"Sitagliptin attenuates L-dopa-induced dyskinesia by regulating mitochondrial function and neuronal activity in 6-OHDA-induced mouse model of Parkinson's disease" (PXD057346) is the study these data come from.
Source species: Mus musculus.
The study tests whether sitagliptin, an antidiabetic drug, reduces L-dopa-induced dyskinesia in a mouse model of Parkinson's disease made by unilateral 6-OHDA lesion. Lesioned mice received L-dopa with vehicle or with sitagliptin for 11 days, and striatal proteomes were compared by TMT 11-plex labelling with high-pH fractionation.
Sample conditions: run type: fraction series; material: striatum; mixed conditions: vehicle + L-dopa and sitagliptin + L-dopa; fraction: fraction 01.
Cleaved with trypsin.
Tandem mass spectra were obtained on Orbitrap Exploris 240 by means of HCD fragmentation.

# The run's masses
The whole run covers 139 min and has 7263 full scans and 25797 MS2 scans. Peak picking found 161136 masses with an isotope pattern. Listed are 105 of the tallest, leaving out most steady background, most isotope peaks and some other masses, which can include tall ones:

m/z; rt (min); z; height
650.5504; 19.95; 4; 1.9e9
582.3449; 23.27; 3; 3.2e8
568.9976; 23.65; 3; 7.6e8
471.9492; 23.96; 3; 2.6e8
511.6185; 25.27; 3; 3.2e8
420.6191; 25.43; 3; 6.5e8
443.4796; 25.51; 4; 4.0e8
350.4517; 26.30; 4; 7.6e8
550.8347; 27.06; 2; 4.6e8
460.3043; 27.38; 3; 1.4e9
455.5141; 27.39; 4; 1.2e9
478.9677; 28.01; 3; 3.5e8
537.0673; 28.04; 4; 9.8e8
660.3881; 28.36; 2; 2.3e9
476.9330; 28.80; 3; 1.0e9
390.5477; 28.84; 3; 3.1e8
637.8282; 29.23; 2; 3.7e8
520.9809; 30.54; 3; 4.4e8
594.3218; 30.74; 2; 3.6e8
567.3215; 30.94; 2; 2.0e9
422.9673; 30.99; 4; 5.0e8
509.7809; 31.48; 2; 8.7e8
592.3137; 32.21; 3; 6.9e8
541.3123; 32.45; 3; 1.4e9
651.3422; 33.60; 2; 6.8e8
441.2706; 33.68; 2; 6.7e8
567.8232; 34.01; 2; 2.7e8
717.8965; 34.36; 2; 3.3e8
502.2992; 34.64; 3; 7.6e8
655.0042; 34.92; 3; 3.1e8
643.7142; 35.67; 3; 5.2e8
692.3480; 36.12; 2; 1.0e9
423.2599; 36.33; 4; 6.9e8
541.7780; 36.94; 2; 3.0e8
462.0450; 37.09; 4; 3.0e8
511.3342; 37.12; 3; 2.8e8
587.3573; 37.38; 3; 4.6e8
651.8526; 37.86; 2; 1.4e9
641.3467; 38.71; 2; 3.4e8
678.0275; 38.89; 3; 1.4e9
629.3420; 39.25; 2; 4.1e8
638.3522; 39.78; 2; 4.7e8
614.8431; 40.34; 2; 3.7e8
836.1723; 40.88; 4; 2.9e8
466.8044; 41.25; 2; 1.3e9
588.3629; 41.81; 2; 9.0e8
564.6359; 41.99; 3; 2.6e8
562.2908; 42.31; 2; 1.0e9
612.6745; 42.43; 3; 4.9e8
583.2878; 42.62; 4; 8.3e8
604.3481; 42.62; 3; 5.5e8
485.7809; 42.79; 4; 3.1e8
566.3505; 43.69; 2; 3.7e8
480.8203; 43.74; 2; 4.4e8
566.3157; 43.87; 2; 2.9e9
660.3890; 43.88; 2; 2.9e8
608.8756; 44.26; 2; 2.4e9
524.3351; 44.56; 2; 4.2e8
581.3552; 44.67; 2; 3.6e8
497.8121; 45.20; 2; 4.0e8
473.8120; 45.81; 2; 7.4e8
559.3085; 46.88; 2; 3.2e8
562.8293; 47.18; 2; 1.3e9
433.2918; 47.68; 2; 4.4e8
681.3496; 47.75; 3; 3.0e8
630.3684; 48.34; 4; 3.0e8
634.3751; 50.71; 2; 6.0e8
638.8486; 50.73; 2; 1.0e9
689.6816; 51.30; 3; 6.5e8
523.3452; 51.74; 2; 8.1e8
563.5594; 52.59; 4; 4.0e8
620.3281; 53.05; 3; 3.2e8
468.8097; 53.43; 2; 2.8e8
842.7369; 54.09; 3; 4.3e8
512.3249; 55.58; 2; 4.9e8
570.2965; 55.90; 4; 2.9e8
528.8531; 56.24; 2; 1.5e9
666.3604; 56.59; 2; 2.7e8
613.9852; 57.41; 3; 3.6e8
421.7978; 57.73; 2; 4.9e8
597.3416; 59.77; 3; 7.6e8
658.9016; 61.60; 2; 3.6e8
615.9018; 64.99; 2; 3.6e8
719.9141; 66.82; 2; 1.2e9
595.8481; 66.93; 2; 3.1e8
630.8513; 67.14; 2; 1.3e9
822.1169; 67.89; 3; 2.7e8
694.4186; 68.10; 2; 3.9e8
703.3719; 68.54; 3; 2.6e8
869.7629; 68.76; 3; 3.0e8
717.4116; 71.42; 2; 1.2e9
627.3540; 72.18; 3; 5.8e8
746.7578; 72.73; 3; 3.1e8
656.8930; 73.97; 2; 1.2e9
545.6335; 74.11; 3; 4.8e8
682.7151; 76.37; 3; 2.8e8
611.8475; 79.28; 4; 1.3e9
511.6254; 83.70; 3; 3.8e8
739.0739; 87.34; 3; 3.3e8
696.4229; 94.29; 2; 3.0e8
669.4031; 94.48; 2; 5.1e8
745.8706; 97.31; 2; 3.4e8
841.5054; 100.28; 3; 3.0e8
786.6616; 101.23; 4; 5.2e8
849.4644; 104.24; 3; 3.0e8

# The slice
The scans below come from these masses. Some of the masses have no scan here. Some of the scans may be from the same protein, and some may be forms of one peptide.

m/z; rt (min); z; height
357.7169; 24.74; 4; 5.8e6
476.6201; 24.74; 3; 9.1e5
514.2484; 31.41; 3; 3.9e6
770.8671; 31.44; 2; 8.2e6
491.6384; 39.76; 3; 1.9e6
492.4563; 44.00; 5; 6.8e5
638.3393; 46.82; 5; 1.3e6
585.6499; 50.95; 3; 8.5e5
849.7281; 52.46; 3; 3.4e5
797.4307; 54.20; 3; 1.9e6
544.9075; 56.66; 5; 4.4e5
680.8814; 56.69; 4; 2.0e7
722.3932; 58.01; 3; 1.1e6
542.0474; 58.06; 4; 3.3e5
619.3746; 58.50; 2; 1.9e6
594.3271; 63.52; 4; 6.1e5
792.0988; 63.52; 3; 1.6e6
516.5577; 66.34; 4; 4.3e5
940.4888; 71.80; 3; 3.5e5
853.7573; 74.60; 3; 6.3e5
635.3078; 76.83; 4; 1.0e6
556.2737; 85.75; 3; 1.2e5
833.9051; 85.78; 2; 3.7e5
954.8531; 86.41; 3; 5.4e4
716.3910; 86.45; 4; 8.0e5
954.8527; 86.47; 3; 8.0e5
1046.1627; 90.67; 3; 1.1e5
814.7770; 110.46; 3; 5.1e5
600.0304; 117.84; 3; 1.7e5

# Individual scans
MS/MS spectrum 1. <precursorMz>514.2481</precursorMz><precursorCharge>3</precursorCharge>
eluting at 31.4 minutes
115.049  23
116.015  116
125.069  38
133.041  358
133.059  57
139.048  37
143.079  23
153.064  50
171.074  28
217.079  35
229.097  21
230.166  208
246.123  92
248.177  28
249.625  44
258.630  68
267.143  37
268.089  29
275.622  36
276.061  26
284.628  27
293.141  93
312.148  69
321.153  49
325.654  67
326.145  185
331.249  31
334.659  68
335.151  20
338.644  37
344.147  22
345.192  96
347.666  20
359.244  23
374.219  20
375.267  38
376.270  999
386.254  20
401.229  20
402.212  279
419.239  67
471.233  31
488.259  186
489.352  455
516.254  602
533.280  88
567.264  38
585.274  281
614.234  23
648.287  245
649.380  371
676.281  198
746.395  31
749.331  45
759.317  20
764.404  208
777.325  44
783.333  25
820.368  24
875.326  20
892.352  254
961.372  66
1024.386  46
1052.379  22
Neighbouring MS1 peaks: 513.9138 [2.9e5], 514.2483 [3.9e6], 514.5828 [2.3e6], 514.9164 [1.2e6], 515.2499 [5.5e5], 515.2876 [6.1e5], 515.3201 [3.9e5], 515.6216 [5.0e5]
Rank 1: [+229.1629]-DGNC[+57.0215]TDC[+57.0215]IK[+229.1629]
Confidence: almost certain, 99%
Not ruled out: n/a
From: Mitochondrial import receptor subunit TOM34 (Tomm34, Q9CYG7)
Labelled peaks:
ion	m/z
immonium C(cam)	133.041
internal TD	217.079
intact tag	230.166
internal DC[+57.0215]	276.061
b(1)	345.192
y(1)-NH3	359.244
a(2)	374.219
y(1)	376.270
b(2)	402.212
a(3)	488.259
y(2)	489.352
b(3)	516.254
a(4)	648.287
y(3)	649.380
b(4)	676.281
y(4)-H2O	746.395
a(5)	749.331
b(5)-H2O	759.317
y(4)	764.404
b(5)	777.325
b(6)-NH3	875.326
b(6)	892.352
a(7)	1024.386
b(7)	1052.379

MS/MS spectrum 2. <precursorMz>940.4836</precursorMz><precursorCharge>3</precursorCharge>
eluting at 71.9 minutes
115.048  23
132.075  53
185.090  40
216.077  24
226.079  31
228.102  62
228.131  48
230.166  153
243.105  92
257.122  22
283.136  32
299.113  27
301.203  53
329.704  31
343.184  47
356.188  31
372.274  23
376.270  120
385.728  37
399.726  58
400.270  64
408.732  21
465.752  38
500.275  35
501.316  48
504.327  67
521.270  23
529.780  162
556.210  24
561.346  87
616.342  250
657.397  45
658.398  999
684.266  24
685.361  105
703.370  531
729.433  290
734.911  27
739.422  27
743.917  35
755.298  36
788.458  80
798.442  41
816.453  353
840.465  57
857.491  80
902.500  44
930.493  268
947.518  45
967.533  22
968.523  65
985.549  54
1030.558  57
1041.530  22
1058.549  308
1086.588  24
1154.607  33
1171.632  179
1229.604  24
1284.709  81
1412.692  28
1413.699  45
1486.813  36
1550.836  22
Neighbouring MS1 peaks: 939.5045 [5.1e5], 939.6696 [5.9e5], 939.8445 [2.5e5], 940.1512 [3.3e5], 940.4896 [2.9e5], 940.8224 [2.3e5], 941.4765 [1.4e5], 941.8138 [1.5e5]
Rank 1: [+229.1629]-ADWTRAQSSGAVEDILDRENK[+229.1629]
Confidence: highly likely, 90%
Not ruled out: n/a
From: BET1-like protein (Bet1l, O35153)
Labelled peaks:
ion	m/z
internal GAV	228.131
intact tag	230.166
b(1)	301.203
y(1)	376.270
b(6)++	465.752
b(7)-NH3++	521.270
b(7)++	529.780
y(8)++	616.342
b(4)	703.370
a(6)	902.500
b(6)	930.493
y(6)-H2O	985.549
a(7)	1030.558
b(7)-NH3	1041.530
b(7)	1058.549

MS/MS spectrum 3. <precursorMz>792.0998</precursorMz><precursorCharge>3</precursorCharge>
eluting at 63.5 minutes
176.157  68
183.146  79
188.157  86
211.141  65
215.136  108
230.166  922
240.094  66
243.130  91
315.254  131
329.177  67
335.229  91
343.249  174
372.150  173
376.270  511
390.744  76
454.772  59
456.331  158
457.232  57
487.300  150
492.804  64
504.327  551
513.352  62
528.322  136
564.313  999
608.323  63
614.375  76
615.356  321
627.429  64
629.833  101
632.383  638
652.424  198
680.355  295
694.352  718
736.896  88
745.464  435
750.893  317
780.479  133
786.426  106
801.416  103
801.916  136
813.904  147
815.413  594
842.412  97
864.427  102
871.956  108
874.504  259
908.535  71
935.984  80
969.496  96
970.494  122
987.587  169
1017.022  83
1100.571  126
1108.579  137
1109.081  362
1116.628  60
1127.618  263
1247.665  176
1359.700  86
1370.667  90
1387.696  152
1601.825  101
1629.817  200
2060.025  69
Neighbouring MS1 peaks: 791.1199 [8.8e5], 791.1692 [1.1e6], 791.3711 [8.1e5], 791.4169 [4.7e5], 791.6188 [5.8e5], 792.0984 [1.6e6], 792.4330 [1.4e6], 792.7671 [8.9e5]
Rank 1: [+229.1629]-LLGRQQSDMELEIQQK[+229.1629]
Confidence: almost certain, 99%
Not ruled out: n/a
From: Isoleucine--tRNA ligase, mitochondrial (Iars2, Q8BIJ6)
Labelled peaks:
ion	m/z
internal EL-CO	215.136
intact tag	230.166
internal EL	243.130
a(1)	315.254
b(4)++	335.229
b(1)	343.249
y(1)	376.270
b(5)-NH3++	390.744
b(6)-NH3++	454.772
b(2)	456.331
y(2)-NH3	487.300
y(2)	504.327
b(3)	513.352
b(8)++	564.313
y(3)-H2O	614.375
y(3)-NH3	615.356
b(9)++	629.833
y(3)	632.383
b(4)-NH3	652.424
b(10)++	694.352
y(4)	745.464
b(11)++	750.893
b(5)-NH3	780.479
precursor-NH3+++	786.426
b(12)++	815.413
b(13)++	871.956
y(5)	874.504
b(6)-NH3	908.535
b(14)++	935.984
y(6)	987.587
y(7)	1116.628
b(8)	1127.618
y(8)	1247.665
a(10)	1359.700
b(10)-NH3	1370.667
b(10)	1387.696
a(12)	1601.825
b(12)	1629.817

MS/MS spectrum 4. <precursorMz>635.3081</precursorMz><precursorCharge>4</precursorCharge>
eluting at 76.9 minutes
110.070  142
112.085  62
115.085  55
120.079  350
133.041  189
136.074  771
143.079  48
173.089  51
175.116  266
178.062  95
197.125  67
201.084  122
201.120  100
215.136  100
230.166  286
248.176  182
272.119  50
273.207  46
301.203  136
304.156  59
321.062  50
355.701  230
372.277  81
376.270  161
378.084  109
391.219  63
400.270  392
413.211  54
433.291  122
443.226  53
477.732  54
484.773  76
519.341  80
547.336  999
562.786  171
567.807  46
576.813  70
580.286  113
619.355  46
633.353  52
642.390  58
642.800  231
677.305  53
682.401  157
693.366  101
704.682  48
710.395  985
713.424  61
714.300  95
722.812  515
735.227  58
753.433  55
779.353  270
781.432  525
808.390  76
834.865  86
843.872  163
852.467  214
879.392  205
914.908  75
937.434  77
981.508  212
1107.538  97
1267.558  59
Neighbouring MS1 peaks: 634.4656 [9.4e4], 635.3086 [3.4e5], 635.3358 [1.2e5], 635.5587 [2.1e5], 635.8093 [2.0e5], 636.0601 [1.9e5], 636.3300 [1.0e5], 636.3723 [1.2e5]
Rank 1: [+229.1629]-AVFYAAEIC[+57.0215]C[+57.0215]GLEDLHRER
Confidence: almost certain, 99%
Not ruled out: n/a
From: G protein-coupled receptor kinase 6 (Grk6, O70293)
Labelled peaks:
ion	m/z
immonium H	110.070
immonium R-NH3	112.085
internal AA-CO	115.085
immonium F	120.079
immonium C(cam)	133.041
immonium Y	136.074
internal AA	143.079
internal AE-CO	173.089
y(1)	175.116
internal AE	201.084
intact tag	230.166
internal AAE	272.119
a(1)	273.207
b(1)	301.203
y(2)	304.156
internal C[+57.0215]C[+57.0215]	321.062
y(5)++	355.701
a(2)	372.277
internal C[+57.0215]C[+57.0215]G	378.084
b(2)	400.270
y(6)++	413.211
y(3)-NH3	443.226
y(7)++	477.732
a(3)	519.341
b(3)	547.336
y(9)++	562.786
y(4)-NH3	580.286
y(10)++	642.800
a(4)	682.401
y(5)-NH3	693.366
b(4)	710.395
y(11)-NH3++	714.300
y(11)++	722.812
a(5)	753.433
y(12)++	779.353
b(5)	781.432
y(6)-NH3	808.390
y(13)-H2O++	834.865
y(13)++	843.872
b(6)	852.467
y(14)++	879.392
y(15)++	914.908
y(7)-NH3	937.434
b(7)	981.508
y(9)-NH3	1107.538
y(10)-NH3	1267.558

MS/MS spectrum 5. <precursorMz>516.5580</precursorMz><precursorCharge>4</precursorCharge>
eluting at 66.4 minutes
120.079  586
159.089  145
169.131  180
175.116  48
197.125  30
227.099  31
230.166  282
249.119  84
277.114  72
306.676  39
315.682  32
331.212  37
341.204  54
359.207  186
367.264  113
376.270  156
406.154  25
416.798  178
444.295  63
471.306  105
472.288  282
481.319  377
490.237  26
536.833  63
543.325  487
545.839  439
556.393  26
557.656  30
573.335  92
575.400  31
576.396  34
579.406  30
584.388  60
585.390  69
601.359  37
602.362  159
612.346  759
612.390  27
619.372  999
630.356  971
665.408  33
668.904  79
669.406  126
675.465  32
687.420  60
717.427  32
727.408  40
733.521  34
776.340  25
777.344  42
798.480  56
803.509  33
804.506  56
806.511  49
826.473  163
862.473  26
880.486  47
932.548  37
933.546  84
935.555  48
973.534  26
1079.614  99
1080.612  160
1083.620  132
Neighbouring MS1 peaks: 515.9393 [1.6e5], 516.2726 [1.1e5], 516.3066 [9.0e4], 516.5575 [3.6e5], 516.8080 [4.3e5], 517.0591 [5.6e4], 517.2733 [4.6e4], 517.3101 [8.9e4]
Rank 1: [+229.1629]-ELASPVFEEVK[+229.1629]K[+229.1629]
Confidence: almost certain, 99%
Not ruled out: n/a
From: Tryptophan--tRNA ligase, mitochondrial (Wars2, Q9CYK1)
Labelled peaks:
ion	m/z
immonium F	120.079
internal PV-CO	169.131
internal PV	197.125
intact tag	230.166
internal FE-CO	249.119
internal FE	277.114
a(1)	331.212
b(1)	359.207
y(2)++	367.264
y(1)	376.270
internal FEE	406.154
y(3)++	416.798
a(2)	444.295
b(2)	472.288
y(4)++	481.319
y(5)-H2O++	536.833
b(3)	543.325
y(5)++	545.839
a(4)	602.362
b(4)-H2O	612.346
y(6)++	619.372
b(4)	630.356
y(7)++	668.904
y(7)++ isotope	669.406
y(8)++	717.427
b(5)	727.408
y(2)	733.521
a(6)	798.480
b(6)	826.473
b(7)	973.534

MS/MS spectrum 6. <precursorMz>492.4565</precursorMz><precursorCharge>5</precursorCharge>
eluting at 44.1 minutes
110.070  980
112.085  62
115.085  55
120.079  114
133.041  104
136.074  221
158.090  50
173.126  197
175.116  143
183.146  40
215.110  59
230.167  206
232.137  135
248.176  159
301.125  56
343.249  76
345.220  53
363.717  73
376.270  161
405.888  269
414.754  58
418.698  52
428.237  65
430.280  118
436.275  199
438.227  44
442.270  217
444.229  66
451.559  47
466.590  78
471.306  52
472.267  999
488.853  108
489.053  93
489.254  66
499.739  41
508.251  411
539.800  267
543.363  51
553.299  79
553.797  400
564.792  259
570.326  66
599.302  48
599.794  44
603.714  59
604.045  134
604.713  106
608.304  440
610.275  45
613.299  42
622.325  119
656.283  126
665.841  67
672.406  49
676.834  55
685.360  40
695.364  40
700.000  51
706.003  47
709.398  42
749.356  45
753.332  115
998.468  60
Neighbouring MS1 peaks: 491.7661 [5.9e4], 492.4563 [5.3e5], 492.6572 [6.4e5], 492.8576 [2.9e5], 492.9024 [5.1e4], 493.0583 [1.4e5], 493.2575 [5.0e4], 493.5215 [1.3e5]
Rank 1: [+229.1629]-LSLERDYHSLC[+57.0215]ERQPIGR
Confidence: almost certain, 99%
Not ruled out: n/a
From: G protein-coupled receptor kinase 6 (Grk6, O70293)
Labelled peaks:
ion	m/z
immonium H	110.070
immonium R-NH3	112.085
immonium C(cam)	133.041
immonium Y	136.074
y(1)-NH3	158.090
y(1)	175.116
y(2)-NH3	215.110
intact tag	230.167
y(2)	232.137
internal YH	301.125
b(1)	343.249
y(3)	345.220
y(6)++	363.717
b(5)++	414.754
y(7)++	428.237
b(2)	430.280
y(4)	442.270
b(9)+++	444.229
y(11)+++	451.559
b(6)++	472.267
precursor-H2O^5	488.853
precursor-NH3^5	489.053
precursor-NH3^5 isotope	489.254
y(8)-NH3++	499.739
y(8)++	508.251
b(3)	543.363
y(5)-NH3	553.299
b(7)++	553.797
y(9)++	564.792
y(5)	570.326
y(10)-H2O++	599.302
y(10)-NH3++	599.794
y(10)++	608.304
b(8)++	622.325
b(9)++	665.841
b(4)	672.406
y(11)++	676.834
y(17)+++	706.003
y(6)-NH3	709.398
y(12)-H2O++	749.356
y(8)-NH3	998.468

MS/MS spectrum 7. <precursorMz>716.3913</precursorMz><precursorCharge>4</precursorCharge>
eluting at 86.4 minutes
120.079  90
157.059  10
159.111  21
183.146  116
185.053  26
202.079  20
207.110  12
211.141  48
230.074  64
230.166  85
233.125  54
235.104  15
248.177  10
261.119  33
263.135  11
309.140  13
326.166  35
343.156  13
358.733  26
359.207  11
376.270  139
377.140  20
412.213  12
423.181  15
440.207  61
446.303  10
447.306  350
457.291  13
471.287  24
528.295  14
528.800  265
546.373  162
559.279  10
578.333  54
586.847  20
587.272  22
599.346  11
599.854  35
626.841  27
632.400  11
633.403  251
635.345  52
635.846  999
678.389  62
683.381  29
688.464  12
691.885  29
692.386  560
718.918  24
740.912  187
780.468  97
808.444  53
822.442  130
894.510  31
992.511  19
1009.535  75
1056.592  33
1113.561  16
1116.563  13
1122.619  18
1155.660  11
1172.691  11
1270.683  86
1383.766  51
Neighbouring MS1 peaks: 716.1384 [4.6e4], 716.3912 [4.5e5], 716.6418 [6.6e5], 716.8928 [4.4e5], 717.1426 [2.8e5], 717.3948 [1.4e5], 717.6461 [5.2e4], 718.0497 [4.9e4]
Rank 1: [+229.1629]-EK[+229.1629]PQDVDLPYPLN[+0.9840]NFSVAK[+229.1629]
Confidence: highly likely, 90%
Not ruled out: [+229.1629]-EK[+229.1629]PQDVDLPYPLNN[+0.9840]FSVAK[+229.1629] (less likely, 5%)
The doubt is over which residue is modified.
From: RAC-gamma serine/threonine-protein kinase (Akt3, Q9WUA6)
Labelled peaks (best match):
ion	m/z
immonium F	120.079
internal LP-CO	183.146
internal N[+0.9840]N-CO	202.079
internal FS-CO	207.110
internal LP	211.141
internal N[+0.9840]N	230.074
intact tag	230.166
internal PY-CO	233.125
internal FS	235.104
internal PY	261.119
internal DLP	326.166
internal QDV	343.156
b(2)++	358.733
b(1)	359.207
y(1)	376.270
internal N[+0.9840]NF	377.140
internal PQDV	440.207
y(2)	447.306
b(4)++	471.287
b(5)++	528.800
y(3)	546.373
b(6)++	578.333
internal PLN[+0.9840]NF	587.272
b(7)-H2O++	626.841
y(4)	633.403
b(7)++	635.846
b(8)-H2O++	683.381
a(2)	688.464
b(8)++	692.386
b(9)++	740.912
y(5)	780.468
b(10)++	822.442
y(6)	894.510
y(7)-NH3	992.511
y(7)	1009.535
b(5)	1056.592
y(8)	1122.619
b(6)	1155.660
b(7)	1270.683
b(8)	1383.766

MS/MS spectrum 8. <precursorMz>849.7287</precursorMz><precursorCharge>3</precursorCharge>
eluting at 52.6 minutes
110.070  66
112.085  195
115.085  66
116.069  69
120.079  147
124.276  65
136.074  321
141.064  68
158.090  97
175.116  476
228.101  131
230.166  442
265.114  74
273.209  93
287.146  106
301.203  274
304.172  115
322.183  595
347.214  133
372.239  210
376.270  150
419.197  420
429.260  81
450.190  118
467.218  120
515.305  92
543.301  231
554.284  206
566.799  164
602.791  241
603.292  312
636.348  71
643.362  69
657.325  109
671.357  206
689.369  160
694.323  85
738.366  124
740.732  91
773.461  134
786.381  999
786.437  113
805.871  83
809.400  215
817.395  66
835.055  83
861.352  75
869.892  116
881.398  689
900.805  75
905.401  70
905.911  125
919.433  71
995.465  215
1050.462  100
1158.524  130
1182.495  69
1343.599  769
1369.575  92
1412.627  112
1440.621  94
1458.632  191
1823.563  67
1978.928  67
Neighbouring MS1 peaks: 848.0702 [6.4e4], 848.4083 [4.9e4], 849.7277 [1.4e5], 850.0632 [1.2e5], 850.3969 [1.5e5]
Rank 1: [+229.1629]-AAGNQN[+0.9840]FRN[+0.9840]GQYGEASALYER
Confidence: almost certain, 99%
Not ruled out: n/a
From: Mitochondrial import receptor subunit TOM34 (Tomm34, Q9CYG7)
Labelled peaks:
ion	m/z
immonium R-NH3	112.085
immonium F	120.079
immonium Y	136.074
y(1)-NH3	158.090
y(1)	175.116
intact tag	230.166
a(1)	273.209
b(1)	301.203
internal FR	304.172
b(2)	372.239
internal N[+0.9840]FR	419.197
b(3)	429.260
y(3)-NH3	450.190
y(3)	467.218
a(4)	515.305
b(4)	543.301
b(9)++	602.791
b(9)++ isotope	603.292
a(5)	643.362
b(5)	671.357
y(6)	738.366
b(6)	786.381
y(7)	809.400
b(14)++	869.892
y(15)++	881.398
b(15)++	905.401
b(15)++ isotope	905.911
y(9)	995.465
y(10)	1158.524
y(12)	1343.599
y(13)-H2O	1440.621
y(13)	1458.632

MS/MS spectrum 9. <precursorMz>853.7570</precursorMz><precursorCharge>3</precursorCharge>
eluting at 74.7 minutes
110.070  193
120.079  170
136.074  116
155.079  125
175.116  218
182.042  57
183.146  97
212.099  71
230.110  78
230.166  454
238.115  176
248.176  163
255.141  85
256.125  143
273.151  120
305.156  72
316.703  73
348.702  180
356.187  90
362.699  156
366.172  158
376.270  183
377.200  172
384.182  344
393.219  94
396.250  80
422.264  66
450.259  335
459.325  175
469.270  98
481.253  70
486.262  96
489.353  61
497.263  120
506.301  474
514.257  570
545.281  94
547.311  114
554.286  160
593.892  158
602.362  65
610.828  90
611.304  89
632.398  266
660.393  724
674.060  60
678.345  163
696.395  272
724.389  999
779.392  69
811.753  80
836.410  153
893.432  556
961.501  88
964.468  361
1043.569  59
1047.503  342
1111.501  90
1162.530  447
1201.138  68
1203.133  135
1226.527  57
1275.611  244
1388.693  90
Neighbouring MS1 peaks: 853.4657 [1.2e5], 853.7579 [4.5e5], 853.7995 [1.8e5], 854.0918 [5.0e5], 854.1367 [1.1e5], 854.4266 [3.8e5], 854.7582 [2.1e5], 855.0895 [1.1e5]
Rank 1: [+229.1629]-M[+15.9949]HPLPGTQLLDM[+15.9949]AGGTGDIAFR
Confidence: almost certain, 99%
Not ruled out: n/a
From: 2-methoxy-6-polyprenyl-1,4-benzoquinol methylase, mitochondrial (Coq5, Q9CXI0)
Labelled peaks:
ion	m/z
immonium H	110.070
immonium F	120.079
internal PG	155.079
y(1)	175.116
internal TQ-H2O	212.099
internal TQ	230.110
intact tag	230.166
internal PGT-H2O	238.115
internal PGT	256.125
y(2)-NH3	305.156
b(4)++	362.699
b(1)	377.200
internal PGTQ	384.182
y(3)	393.219
b(2)-CH4SO	450.259
b(7)-H2O++	481.253
a(2)	486.262
internal PGTQL	497.263
y(4)	506.301
b(2)	514.257
b(8)-H2O++	545.281
b(3)-CH4SO	547.311
b(8)++	554.286
b(9)++	610.828
b(3)	611.304
b(4)-CH4SO	660.393
y(6)	678.345
a(4)	696.395
b(4)	724.389
y(7)	779.392
y(8)	836.410
y(9)	893.432
b(7)-H2O	961.501
y(10)	964.468
b(8)-CH4SO	1043.569
y(11)-CH4SO	1047.503
y(11)	1111.501
y(12)-CH4SO	1162.530
y(12)	1226.527
y(13)-CH4SO	1275.611
y(14)-CH4SO	1388.693

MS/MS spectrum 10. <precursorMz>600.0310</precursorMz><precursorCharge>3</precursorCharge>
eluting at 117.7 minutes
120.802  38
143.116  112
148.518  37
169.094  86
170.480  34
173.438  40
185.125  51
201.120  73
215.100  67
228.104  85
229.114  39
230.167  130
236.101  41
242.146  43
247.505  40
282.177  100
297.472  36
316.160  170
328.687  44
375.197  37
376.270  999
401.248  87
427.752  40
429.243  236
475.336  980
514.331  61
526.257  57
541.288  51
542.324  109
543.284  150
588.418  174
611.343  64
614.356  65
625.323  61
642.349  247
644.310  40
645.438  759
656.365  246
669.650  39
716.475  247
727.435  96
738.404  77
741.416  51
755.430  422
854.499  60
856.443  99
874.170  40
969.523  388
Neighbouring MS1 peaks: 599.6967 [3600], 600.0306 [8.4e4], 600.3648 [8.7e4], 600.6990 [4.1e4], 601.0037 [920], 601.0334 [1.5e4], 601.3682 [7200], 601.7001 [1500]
Rank 1: IPAFLNVVDIAGLVK[+229.1629]
Confidence: almost certain, 98%
Not ruled out: n/a
From: Obg-like ATPase 1 (Ola1, Q9CZ30)
Labelled peaks:
ion	m/z
internal PA	169.094
internal IA	185.125
internal DI-CO	201.120
internal VD	215.100
internal DI	229.114
intact tag	230.167
internal IAG	242.146
b(3)	282.177
internal PAF	316.160
internal FLN	375.197
y(1)	376.270
a(4)	401.248
b(4)	429.243
y(2)	475.336
a(5)	514.331
b(5)	542.324
internal PAFLN	543.284
y(3)	588.418
internal PAFLNV	642.349
y(4)	645.438
b(6)	656.365
y(5)	716.475
a(7)	727.435
b(7)-NH3	738.404
b(7)	755.430
b(8)	854.499
b(9)	969.523

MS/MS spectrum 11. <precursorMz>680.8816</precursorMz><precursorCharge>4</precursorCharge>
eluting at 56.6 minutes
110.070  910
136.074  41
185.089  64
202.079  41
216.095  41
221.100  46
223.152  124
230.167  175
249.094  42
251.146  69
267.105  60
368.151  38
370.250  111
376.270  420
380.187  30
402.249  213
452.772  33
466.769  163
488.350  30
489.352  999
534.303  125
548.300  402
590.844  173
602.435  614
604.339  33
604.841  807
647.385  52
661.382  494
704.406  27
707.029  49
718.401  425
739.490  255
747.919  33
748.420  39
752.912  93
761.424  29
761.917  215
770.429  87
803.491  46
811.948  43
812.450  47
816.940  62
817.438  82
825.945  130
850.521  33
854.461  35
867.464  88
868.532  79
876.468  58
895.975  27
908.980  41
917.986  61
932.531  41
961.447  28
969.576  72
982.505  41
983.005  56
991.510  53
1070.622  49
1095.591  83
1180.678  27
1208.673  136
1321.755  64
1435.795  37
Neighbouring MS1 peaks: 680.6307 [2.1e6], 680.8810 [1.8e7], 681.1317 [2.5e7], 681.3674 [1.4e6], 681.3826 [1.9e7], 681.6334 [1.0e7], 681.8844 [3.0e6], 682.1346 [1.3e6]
Rank 1: [+229.1629]-TK[+229.1629]DEYLINSQTTEHIIK[+229.1629]
Confidence: almost certain, 99%
Not ruled out: n/a
From: Isoleucine--tRNA ligase, mitochondrial (Iars2, Q8BIJ6)
Labelled peaks:
ion	m/z
immonium H	110.070
immonium Y	136.074
internal NS	202.079
internal SQ	216.095
internal HI-CO	223.152
intact tag	230.167
internal EH-H2O	249.094
internal HI	251.146
internal EH	267.105
internal TEH	368.151
y(4)++	370.250
y(1)	376.270
internal EHI	380.187
b(3)++	402.249
b(4)++	466.769
y(2)	489.352
b(5)++	548.300
y(8)-H2O++	590.844
y(3)	602.435
b(6)++	604.841
b(7)++	661.382
b(14)+++	707.029
b(8)++	718.401
y(4)	739.490
y(11)-H2O++	747.919
y(11)-H2O++ isotope	748.420
b(9)-H2O++	752.912
b(9)++	761.917
b(3)	803.491
b(10)-H2O++	816.940
b(10)-NH3++	817.438
b(10)++	825.945
y(5)-H2O	850.521
b(11)-H2O++	867.464
y(5)	868.532
b(11)++	876.468
b(12)-H2O++	917.986
b(4)	932.531
y(6)	969.576
b(13)-H2O++	982.505
b(13)-NH3++	983.005
b(13)++	991.510
y(7)	1070.622
b(5)	1095.591
y(8)-H2O	1180.678
b(6)	1208.673
b(7)	1321.755
b(8)	1435.795

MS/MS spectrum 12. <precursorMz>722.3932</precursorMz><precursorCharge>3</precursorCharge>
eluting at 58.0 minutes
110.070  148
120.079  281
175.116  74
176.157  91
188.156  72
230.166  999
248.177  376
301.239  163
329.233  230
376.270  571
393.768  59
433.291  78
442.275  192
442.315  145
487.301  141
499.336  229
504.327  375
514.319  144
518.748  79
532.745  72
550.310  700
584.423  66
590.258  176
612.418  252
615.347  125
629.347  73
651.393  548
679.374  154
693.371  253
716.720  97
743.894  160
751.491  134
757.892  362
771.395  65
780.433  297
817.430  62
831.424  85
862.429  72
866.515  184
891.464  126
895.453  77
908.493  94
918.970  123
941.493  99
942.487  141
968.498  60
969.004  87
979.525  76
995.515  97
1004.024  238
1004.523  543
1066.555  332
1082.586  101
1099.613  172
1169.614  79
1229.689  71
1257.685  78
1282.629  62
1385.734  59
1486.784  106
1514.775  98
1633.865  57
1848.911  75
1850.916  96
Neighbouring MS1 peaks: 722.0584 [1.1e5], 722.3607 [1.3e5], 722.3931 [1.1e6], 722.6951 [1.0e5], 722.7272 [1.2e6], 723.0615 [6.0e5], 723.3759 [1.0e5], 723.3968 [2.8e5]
Rank 1: [+229.1629]-VLGIRDTDSAQEFQK[+229.1629]
Confidence: almost certain, 99%
Not ruled out: n/a
From: Pyridine nucleotide-disulfide oxidoreductase domain-containing protein 1 (Pyroxd1, Q3TMV7)
Labelled peaks:
ion	m/z
immonium F	120.079
intact tag	230.166
a(1)	301.239
b(1)	329.233
y(1)	376.270
b(6)++	442.275
b(2)	442.315
y(2)-NH3	487.301
b(3)	499.336
y(2)	504.327
b(8)++	550.310
a(4)	584.423
b(4)	612.418
b(10)++	629.347
y(3)	651.393
b(11)++	693.371
precursor-NH3+++	716.720
b(5)-NH3	751.491
b(12)++	757.892
y(4)	780.433
b(13)++	831.424
y(13)++	862.429
b(6)-NH3	866.515
y(5)-NH3	891.464
b(14)++	895.453
y(5)	908.493
y(14)++	918.970
y(6)	979.525
y(7)	1066.555
b(8)-NH3	1082.586
b(8)	1099.613
b(9)-NH3	1169.614
a(10)	1229.689
b(10)	1257.685
y(9)	1282.629
b(11)	1385.734
a(12)	1486.784
b(12)	1514.775

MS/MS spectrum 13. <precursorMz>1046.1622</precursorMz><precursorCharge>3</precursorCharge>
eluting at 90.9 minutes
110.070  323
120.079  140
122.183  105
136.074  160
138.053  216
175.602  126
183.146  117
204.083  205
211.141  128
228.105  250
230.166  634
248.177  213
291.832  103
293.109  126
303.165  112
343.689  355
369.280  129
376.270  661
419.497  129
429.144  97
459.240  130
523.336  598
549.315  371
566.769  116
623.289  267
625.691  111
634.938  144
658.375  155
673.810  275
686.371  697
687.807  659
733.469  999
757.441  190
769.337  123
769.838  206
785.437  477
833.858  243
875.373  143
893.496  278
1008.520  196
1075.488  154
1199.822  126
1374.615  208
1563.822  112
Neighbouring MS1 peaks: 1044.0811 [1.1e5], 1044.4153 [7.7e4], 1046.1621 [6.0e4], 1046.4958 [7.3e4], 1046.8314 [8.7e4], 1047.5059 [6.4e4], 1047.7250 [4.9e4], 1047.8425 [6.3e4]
Rank 1: [+229.1629]-YGVHVC[+57.0215]GEGGEYETFTLDC[+57.0215]PLFK[+229.1629]
Confidence: almost certain, 99%
Not ruled out: n/a
From: Diphthine--ammonia ligase (Dph6, Q9CQ28)
Labelled peaks:
ion	m/z
immonium H	110.070
immonium F	120.079
immonium Y	136.074
internal PL-CO	183.146
internal PL	211.141
intact tag	230.166
internal EY	293.109
b(4)++	343.689
y(1)	376.270
y(2)	523.336
b(3)	549.315
b(10)++	623.289
a(4)	658.375
b(4)	686.371
b(11)++	687.807
y(4)	733.469
a(5)	757.441
b(12)++	769.337
b(12)++ isotope	769.838
b(5)	785.437
b(13)++	833.858
b(14)-H2O++	875.373
y(5)	893.496
y(6)	1008.520
b(11)	1374.615

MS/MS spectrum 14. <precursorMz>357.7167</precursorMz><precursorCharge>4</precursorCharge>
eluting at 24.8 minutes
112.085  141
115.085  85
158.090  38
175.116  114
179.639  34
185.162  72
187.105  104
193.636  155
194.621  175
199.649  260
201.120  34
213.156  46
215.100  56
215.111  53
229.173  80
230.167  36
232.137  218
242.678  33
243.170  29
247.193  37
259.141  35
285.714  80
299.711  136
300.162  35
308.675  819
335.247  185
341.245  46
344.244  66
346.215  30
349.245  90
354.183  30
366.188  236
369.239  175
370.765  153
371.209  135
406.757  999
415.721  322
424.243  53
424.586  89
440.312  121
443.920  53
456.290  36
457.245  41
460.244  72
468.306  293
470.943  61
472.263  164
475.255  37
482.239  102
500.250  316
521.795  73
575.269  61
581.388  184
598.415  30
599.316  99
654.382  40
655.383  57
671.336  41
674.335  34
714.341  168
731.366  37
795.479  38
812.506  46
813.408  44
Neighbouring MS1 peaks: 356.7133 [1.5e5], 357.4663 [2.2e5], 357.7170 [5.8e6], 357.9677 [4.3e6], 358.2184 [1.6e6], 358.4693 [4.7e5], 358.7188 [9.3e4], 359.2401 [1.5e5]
Rank 1: [+229.1629]-RVLVDVERGR
Confidence: almost certain, 99%
Not ruled out: n/a
From: U1 small nuclear ribonucleoprotein 70 kDa (Snrnp70, Q62376)
Labelled peaks:
ion	m/z
immonium R-NH3	112.085
y(1)-NH3	158.090
y(1)	175.116
internal VL-CO	185.162
internal VD-CO	187.105
b(1)++	193.636
y(3)++	194.621
internal VL	213.156
internal VD	215.100
y(2)-NH3	215.111
intact tag	230.167
y(2)	232.137
b(2)++	243.170
y(4)++	259.141
b(3)++	299.711
y(5)-NH3++	300.162
y(5)++	308.675
b(4)++	349.245
y(6)++	366.188
y(3)-NH3	371.209
b(5)++	406.757
y(7)++	415.721
b(6)++	456.290
b(2)-NH3	468.306
y(8)++	472.263
y(4)-NH3	500.250
y(9)++	521.795
b(3)-NH3	581.388
b(3)	598.415
y(5)-NH3	599.316
y(6)-NH3	714.341
y(6)	731.366
b(5)-NH3	795.479
b(5)	812.506
y(7)-NH3	813.408

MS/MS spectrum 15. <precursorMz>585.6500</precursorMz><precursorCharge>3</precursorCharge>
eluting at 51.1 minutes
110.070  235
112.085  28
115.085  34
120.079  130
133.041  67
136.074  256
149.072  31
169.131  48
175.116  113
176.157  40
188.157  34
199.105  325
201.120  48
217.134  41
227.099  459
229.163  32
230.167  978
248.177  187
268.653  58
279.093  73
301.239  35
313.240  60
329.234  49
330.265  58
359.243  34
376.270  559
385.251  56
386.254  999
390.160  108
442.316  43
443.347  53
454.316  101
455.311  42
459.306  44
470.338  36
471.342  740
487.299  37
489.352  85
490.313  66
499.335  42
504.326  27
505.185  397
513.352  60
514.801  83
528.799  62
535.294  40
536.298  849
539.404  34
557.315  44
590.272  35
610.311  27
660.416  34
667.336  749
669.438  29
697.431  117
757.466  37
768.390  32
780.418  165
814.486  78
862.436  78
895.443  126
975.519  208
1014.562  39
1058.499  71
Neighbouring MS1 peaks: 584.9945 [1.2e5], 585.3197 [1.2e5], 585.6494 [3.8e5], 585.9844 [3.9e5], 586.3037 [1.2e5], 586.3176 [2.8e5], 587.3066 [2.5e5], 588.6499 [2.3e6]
Rank 1: LK[+229.1629]PEYDIMC[+57.0215]K[+229.1629]
Confidence: almost certain, 99%
Not ruled out: n/a
From: Obg-like ATPase 1 (Ola1, Q9CZ30)
Labelled peaks:
ion	m/z
immonium C(cam)	133.041
immonium Y	136.074
internal PE-CO	199.105
internal PE	227.099
intact tag	230.167
y(2)++	268.653
internal YD	279.093
y(1)-NH3	359.243
y(1)	376.270
internal PEY	390.160
a(2)	443.347
b(2)-NH3	454.316
internal K[+229.1629]P	455.311
b(2)	471.342
internal PEYD	505.185
y(2)	536.298
y(3)	667.336
a(4)	669.438
b(4)	697.431
y(4)	780.418
y(5)	895.443
b(6)	975.519
y(6)	1058.499

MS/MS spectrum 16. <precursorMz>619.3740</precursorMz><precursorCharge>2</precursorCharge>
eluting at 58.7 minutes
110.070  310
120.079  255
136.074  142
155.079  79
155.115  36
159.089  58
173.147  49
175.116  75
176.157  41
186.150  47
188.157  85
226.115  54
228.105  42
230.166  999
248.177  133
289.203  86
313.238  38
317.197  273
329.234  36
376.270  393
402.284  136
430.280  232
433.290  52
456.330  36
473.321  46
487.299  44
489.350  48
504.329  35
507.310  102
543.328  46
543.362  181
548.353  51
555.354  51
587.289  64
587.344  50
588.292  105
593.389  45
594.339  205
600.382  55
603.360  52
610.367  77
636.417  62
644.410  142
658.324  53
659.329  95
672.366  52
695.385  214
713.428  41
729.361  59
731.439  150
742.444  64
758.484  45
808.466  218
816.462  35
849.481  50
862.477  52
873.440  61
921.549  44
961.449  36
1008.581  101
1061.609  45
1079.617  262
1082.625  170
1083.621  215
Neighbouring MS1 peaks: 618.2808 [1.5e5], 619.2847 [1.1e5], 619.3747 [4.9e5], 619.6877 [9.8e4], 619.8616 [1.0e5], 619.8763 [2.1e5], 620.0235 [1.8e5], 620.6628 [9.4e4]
Rank 1: [+229.1629]-SILTSMK[+229.1629]
Confidence: almost certain, 99%
Not ruled out: n/a
From: Tryptophan--tRNA ligase, mitochondrial (Wars2, Q9CYK1)
Labelled peaks:
ion	m/z
intact tag	230.166
a(1)	289.203
b(1)	317.197
y(1)	376.270
a(2)	402.284
b(2)	430.280
y(2)	507.310
b(3)	543.362
y(3)	594.339
precursor-H2O++	610.367
b(4)	644.410
y(4)	695.385
b(5)-H2O	713.428
b(5)	731.439
y(5)	808.466
b(6)	862.477
y(6)	921.549

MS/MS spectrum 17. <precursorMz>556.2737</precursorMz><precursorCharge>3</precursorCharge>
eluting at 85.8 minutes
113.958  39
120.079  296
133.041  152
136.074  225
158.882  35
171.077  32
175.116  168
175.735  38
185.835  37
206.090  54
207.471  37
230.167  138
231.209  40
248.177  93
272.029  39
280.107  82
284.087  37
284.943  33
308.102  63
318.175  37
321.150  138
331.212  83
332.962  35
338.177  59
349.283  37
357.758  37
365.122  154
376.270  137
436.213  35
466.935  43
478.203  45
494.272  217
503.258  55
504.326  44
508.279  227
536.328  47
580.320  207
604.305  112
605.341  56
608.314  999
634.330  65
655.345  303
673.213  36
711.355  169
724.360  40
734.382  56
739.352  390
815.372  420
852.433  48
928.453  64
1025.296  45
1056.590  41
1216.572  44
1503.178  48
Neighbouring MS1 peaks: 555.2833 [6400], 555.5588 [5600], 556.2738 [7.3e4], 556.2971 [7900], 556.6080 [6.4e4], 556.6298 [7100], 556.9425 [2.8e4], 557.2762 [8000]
Rank 1: [+229.1629]-TYNMLC[+57.0215]FGIYR
Confidence: almost certain, 99%
Not ruled out: n/a
From: Calcium-activated potassium channel subunit alpha-1 (Kcnma1, Q08460)
Labelled peaks:
ion	m/z
immonium F	120.079
immonium C(cam)	133.041
immonium Y	136.074
y(1)	175.116
intact tag	230.167
internal C[+57.0215]F-CO	280.107
internal C[+57.0215]F	308.102
internal FGI	318.175
y(2)-NH3	321.150
b(1)	331.212
y(2)	338.177
internal C[+57.0215]FG	365.122
internal LC[+57.0215]FG	478.203
b(2)	494.272
y(4)	508.279
a(3)	580.320
b(3)	608.314
y(5)	655.345
a(4)	711.355
b(4)	739.352
y(6)	815.372
b(5)	852.433
y(7)	928.453

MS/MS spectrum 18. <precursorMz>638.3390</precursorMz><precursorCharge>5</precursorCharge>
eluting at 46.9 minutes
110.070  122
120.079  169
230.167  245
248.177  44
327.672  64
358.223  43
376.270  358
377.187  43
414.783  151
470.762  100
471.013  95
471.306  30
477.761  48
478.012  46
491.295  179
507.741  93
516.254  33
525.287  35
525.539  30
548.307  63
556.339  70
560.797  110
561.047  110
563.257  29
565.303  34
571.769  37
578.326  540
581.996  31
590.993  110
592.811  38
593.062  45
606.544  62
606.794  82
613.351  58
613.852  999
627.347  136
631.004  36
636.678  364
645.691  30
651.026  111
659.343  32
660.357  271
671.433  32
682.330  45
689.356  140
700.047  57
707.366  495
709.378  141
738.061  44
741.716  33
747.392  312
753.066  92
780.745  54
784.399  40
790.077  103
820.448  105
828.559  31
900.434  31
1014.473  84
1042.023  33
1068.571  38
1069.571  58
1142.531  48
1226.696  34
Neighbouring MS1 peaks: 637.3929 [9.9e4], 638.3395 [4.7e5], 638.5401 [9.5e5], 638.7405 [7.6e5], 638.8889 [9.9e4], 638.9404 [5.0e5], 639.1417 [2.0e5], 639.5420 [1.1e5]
Rank 1: [+229.1629]-QLK[+229.1629]PGEDPYRQHAFNQLESDK[+229.1629]
Confidence: almost certain, 99%
Not ruled out: n/a
From: Polypeptide N-acetylgalactosaminyltransferase 16 (Galnt16, Q9JJ61)
Labelled peaks:
ion	m/z
immonium H	110.070
immonium F	120.079
intact tag	230.167
b(1)	358.223
y(1)	376.270
b(3)++	414.783
b(2)	471.306
y(2)	491.295
b(10)+++	548.307
b(6)++	556.339
y(3)	578.326
b(11)+++	590.993
b(7)++	613.852
b(12)+++	636.678
b(13)+++	660.357
internal PYRQH	682.330
y(4)-H2O	689.356
y(4)	707.366
b(14)+++	709.378
b(15)+++	747.392
b(16)+++	790.077
y(5)	820.448
b(3)	828.559
b(7)	1226.696

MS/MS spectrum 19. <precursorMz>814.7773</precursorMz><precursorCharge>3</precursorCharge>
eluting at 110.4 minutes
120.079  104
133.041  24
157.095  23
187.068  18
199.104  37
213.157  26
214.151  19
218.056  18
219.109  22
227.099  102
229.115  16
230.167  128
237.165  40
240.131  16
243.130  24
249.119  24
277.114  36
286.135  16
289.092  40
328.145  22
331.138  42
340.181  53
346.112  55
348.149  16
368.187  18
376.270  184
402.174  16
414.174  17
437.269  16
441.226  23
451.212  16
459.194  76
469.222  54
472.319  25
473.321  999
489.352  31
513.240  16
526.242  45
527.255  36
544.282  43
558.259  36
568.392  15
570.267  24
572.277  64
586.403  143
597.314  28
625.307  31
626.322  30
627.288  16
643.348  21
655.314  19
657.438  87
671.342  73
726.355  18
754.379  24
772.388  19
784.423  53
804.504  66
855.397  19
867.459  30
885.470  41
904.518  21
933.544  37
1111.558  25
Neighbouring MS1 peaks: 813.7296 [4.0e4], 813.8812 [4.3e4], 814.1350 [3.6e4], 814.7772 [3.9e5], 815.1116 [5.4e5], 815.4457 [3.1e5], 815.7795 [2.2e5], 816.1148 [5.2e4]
Rank 1: LGC[+57.0215]QIVLTPELEGVEFALPK[+229.1629]
Confidence: almost certain, 99%
Not ruled out: n/a
From: Ferredoxin-2, mitochondrial (Fdx2, Q9CPW2)
Labelled peaks:
ion	m/z
immonium F	120.079
immonium C(cam)	133.041
internal GV	157.095
internal EG	187.068
internal TP	199.104
internal IV	213.157
internal GC[+57.0215]	218.056
internal FA	219.109
internal PE	227.099
internal VE	229.115
intact tag	230.167
y(2)++	237.165
internal EL	243.130
internal EF-CO	249.119
internal EF	277.114
internal EGV	286.135
internal C[+57.0215]Q	289.092
internal TPE	328.145
b(3)	331.138
internal PEL	340.181
internal GC[+57.0215]Q	346.112
internal EFA	348.149
y(1)	376.270
internal C[+57.0215]QI	402.174
internal LTPE	441.226
b(4)	459.194
internal PELE	469.222
y(2)	473.321
internal PELEG	526.242
a(5)	544.282
y(3)-H2O	568.392
b(5)	572.277
y(3)	586.403
internal PELEGV	625.307
a(6)	643.348
y(4)	657.438
b(6)	671.342
b(7)	784.423
y(5)	804.504
b(8)-H2O	867.459
b(8)	885.470
y(6)	933.544
b(10)	1111.558

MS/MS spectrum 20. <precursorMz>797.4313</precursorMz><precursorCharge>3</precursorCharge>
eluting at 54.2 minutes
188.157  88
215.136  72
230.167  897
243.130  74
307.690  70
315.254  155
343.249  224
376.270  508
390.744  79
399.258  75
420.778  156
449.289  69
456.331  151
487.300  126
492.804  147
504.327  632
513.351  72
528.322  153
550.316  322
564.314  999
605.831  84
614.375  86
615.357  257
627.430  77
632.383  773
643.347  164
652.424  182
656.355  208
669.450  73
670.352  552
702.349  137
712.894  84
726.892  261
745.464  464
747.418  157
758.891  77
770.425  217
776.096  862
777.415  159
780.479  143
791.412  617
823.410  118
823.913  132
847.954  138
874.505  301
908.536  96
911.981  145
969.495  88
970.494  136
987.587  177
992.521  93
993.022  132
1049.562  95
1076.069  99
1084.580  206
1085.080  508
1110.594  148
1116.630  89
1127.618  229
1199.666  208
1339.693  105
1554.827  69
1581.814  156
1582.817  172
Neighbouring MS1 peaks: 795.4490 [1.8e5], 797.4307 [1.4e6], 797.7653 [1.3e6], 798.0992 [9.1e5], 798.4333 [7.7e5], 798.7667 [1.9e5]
Relative to scan 3, this peptide measures about 15.99 Da heavier. Shared peaks include scan 3's b(8)++, y(1), y(2), y(3), y(4), y(5), y(6) and y(7). Shifted by that mass, divided by the ion's charge: scan 3's b(10)++ to 702.349, b(11)++ to 758.891, b(12)++ to 823.410.
Rank 1: [+229.1629]-LLGRQQSDM[+15.9949]ELEIQQK[+229.1629]
Confidence: almost certain, 99%
Not ruled out: n/a
From: Isoleucine--tRNA ligase, mitochondrial (Iars2, Q8BIJ6)
Labelled peaks:
ion	m/z
internal EL-CO	215.136
intact tag	230.167
internal EL	243.130
a(1)	315.254
b(1)	343.249
y(1)	376.270
b(5)-NH3++	390.744
b(5)++	399.258
b(2)	456.331
y(2)-NH3	487.300
y(2)	504.327
b(3)	513.351
b(8)++	564.314
y(3)-H2O	614.375
y(3)-NH3	615.357
y(3)	632.383
b(4)-NH3	652.424
b(4)	669.450
b(10)++	702.349
y(4)	745.464
b(11)++	758.891
precursor-CH4SO+++	776.096
b(5)-NH3	780.479
b(12)++	823.410
b(12)++ isotope	823.913
y(5)	874.505
b(6)-NH3	908.536
y(6)	987.587
b(8)-NH3	1110.594
y(7)	1116.630
b(8)	1127.618
y(8)-CH4SO	1199.666
b(10)-CH4SO	1339.693
b(12)-CH4SO	1581.814
b(12)-CH4SO isotope	1582.817

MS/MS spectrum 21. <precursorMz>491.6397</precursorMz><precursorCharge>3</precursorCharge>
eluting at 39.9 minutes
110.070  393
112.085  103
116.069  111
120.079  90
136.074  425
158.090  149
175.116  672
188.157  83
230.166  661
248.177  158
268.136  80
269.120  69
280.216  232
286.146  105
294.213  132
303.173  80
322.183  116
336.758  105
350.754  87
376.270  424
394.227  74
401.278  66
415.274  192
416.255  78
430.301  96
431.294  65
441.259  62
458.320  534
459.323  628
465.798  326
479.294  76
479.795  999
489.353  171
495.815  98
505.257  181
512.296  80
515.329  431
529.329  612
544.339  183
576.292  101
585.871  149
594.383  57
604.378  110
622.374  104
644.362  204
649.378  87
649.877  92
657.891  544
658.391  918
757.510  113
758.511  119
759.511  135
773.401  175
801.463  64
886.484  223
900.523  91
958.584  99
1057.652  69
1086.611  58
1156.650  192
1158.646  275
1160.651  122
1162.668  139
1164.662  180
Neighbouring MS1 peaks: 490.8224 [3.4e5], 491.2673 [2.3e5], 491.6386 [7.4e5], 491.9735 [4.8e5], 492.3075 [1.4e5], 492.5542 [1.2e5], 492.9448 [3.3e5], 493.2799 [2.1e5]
Rank 1: [+229.1629]-K[+229.1629]IEEVIQR
Confidence: almost certain, 99%
Not ruled out: n/a
From: Aldehyde dehydrogenase X, mitochondrial (Aldh1b1, Q9CZS1)
Labelled peaks:
ion	m/z
immonium R-NH3	112.085
y(1)-NH3	158.090
y(1)	175.116
intact tag	230.166
y(2)-NH3	286.146
b(1)++	294.213
y(2)	303.173
b(2)++	350.754
b(3)++	415.274
y(3)	416.255
b(4)++	479.795
b(5)++	529.329
b(6)++	585.871
y(5)	644.362
y(6)	773.401
y(7)	886.484
b(4)	958.584
b(5)	1057.652

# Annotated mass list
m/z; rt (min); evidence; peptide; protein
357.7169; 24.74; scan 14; [+229.1629]-RVLVDVERGR; Snrnp70
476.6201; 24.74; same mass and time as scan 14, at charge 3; [+229.1629]-RVLVDVERGR; Snrnp70
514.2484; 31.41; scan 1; [+229.1629]-DGNC[+57.0215]TDC[+57.0215]IK[+229.1629]; Tomm34
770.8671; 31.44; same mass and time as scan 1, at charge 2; [+229.1629]-DGNC[+57.0215]TDC[+57.0215]IK[+229.1629]; Tomm34
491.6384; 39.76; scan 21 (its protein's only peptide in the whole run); [+229.1629]-K[+229.1629]IEEVIQR; Aldh1b1 (rests on one peptide)
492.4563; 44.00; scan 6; [+229.1629]-LSLERDYHSLC[+57.0215]ERQPIGR; Grk6
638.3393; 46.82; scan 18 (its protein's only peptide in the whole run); [+229.1629]-QLK[+229.1629]PGEDPYRQHAFNQLESDK[+229.1629]; Galnt16 (rests on one peptide)
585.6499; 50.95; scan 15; LK[+229.1629]PEYDIMC[+57.0215]K[+229.1629]; Ola1
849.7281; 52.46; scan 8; [+229.1629]-AAGNQN[+0.9840]FRN[+0.9840]GQYGEASALYER; Tomm34
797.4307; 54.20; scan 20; [+229.1629]-LLGRQQSDM[+15.9949]ELEIQQK[+229.1629]; Iars2
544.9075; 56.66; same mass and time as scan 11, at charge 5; [+229.1629]-TK[+229.1629]DEYLINSQTTEHIIK[+229.1629]; Iars2
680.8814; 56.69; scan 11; [+229.1629]-TK[+229.1629]DEYLINSQTTEHIIK[+229.1629]; Iars2
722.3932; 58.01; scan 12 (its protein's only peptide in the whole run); [+229.1629]-VLGIRDTDSAQEFQK[+229.1629]; Pyroxd1 (rests on one peptide)
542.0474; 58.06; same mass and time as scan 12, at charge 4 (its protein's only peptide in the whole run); [+229.1629]-VLGIRDTDSAQEFQK[+229.1629]; Pyroxd1 (rests on one peptide)
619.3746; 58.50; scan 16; [+229.1629]-SILTSMK[+229.1629]; Wars2
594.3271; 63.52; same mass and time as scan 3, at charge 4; [+229.1629]-LLGRQQSDMELEIQQK[+229.1629]; Iars2
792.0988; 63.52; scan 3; [+229.1629]-LLGRQQSDMELEIQQK[+229.1629]; Iars2
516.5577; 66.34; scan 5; [+229.1629]-ELASPVFEEVK[+229.1629]K[+229.1629]; Wars2
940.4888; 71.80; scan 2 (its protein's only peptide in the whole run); [+229.1629]-ADWTRAQSSGAVEDILDRENK[+229.1629]; Bet1l (rests on one peptide)
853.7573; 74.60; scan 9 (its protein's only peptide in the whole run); [+229.1629]-M[+15.9949]HPLPGTQLLDM[+15.9949]AGGTGDIAFR; Coq5 (rests on one peptide)
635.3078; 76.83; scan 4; [+229.1629]-AVFYAAEIC[+57.0215]C[+57.0215]GLEDLHRER; Grk6
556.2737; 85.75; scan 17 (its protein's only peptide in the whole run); [+229.1629]-TYNMLC[+57.0215]FGIYR; Kcnma1 (rests on one peptide)
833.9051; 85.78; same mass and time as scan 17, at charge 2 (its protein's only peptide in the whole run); [+229.1629]-TYNMLC[+57.0215]FGIYR; Kcnma1 (rests on one peptide)
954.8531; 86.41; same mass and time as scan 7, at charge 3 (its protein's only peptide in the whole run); [+229.1629]-EK[+229.1629]PQDVDLPYPLN[+0.9840]NFSVAK[+229.1629] (site uncertain); Akt3 (rests on one peptide)
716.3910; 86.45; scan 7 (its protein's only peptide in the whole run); [+229.1629]-EK[+229.1629]PQDVDLPYPLN[+0.9840]NFSVAK[+229.1629] (site uncertain); Akt3 (rests on one peptide)
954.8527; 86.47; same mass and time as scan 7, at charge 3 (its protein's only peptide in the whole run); [+229.1629]-EK[+229.1629]PQDVDLPYPLN[+0.9840]NFSVAK[+229.1629] (site uncertain); Akt3 (rests on one peptide)
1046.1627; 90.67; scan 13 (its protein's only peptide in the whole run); [+229.1629]-YGVHVC[+57.0215]GEGGEYETFTLDC[+57.0215]PLFK[+229.1629]; Dph6 (rests on one peptide)
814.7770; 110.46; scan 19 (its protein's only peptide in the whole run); LGC[+57.0215]QIVLTPELEGVEFALPK[+229.1629]; Fdx2 (rests on one peptide)
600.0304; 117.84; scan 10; IPAFLNVVDIAGLVK[+229.1629]; Ola1

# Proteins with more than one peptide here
- Scans 1 and 8: 2 peptides of Mitochondrial import receptor subunit TOM34 (Tomm34, Q9CYG7). These scans cover residues 14-34 and 64-72 of its 309 residues.
- Scans 3, 11 and 20: 2 peptides of Isoleucine--tRNA ligase, mitochondrial (Iars2, Q8BIJ6). These scans cover residues 75-90 and 539-555 of its 1012 residues.
- Scans 4 and 6: 2 peptides of G protein-coupled receptor kinase 6 (Grk6, O70293). These scans cover residues 47-64 and 288-306 of its 576 residues.
- Scans 5 and 16: 2 peptides of Tryptophan--tRNA ligase, mitochondrial (Wars2, Q9CYK1). These scans cover residues 209-215 and 344-355 of its 360 residues.
- Scans 10 and 15: 2 peptides of Obg-like ATPase 1 (Ola1, Q9CZ30). These scans cover residues 84-98 and 179-188 of its 396 residues.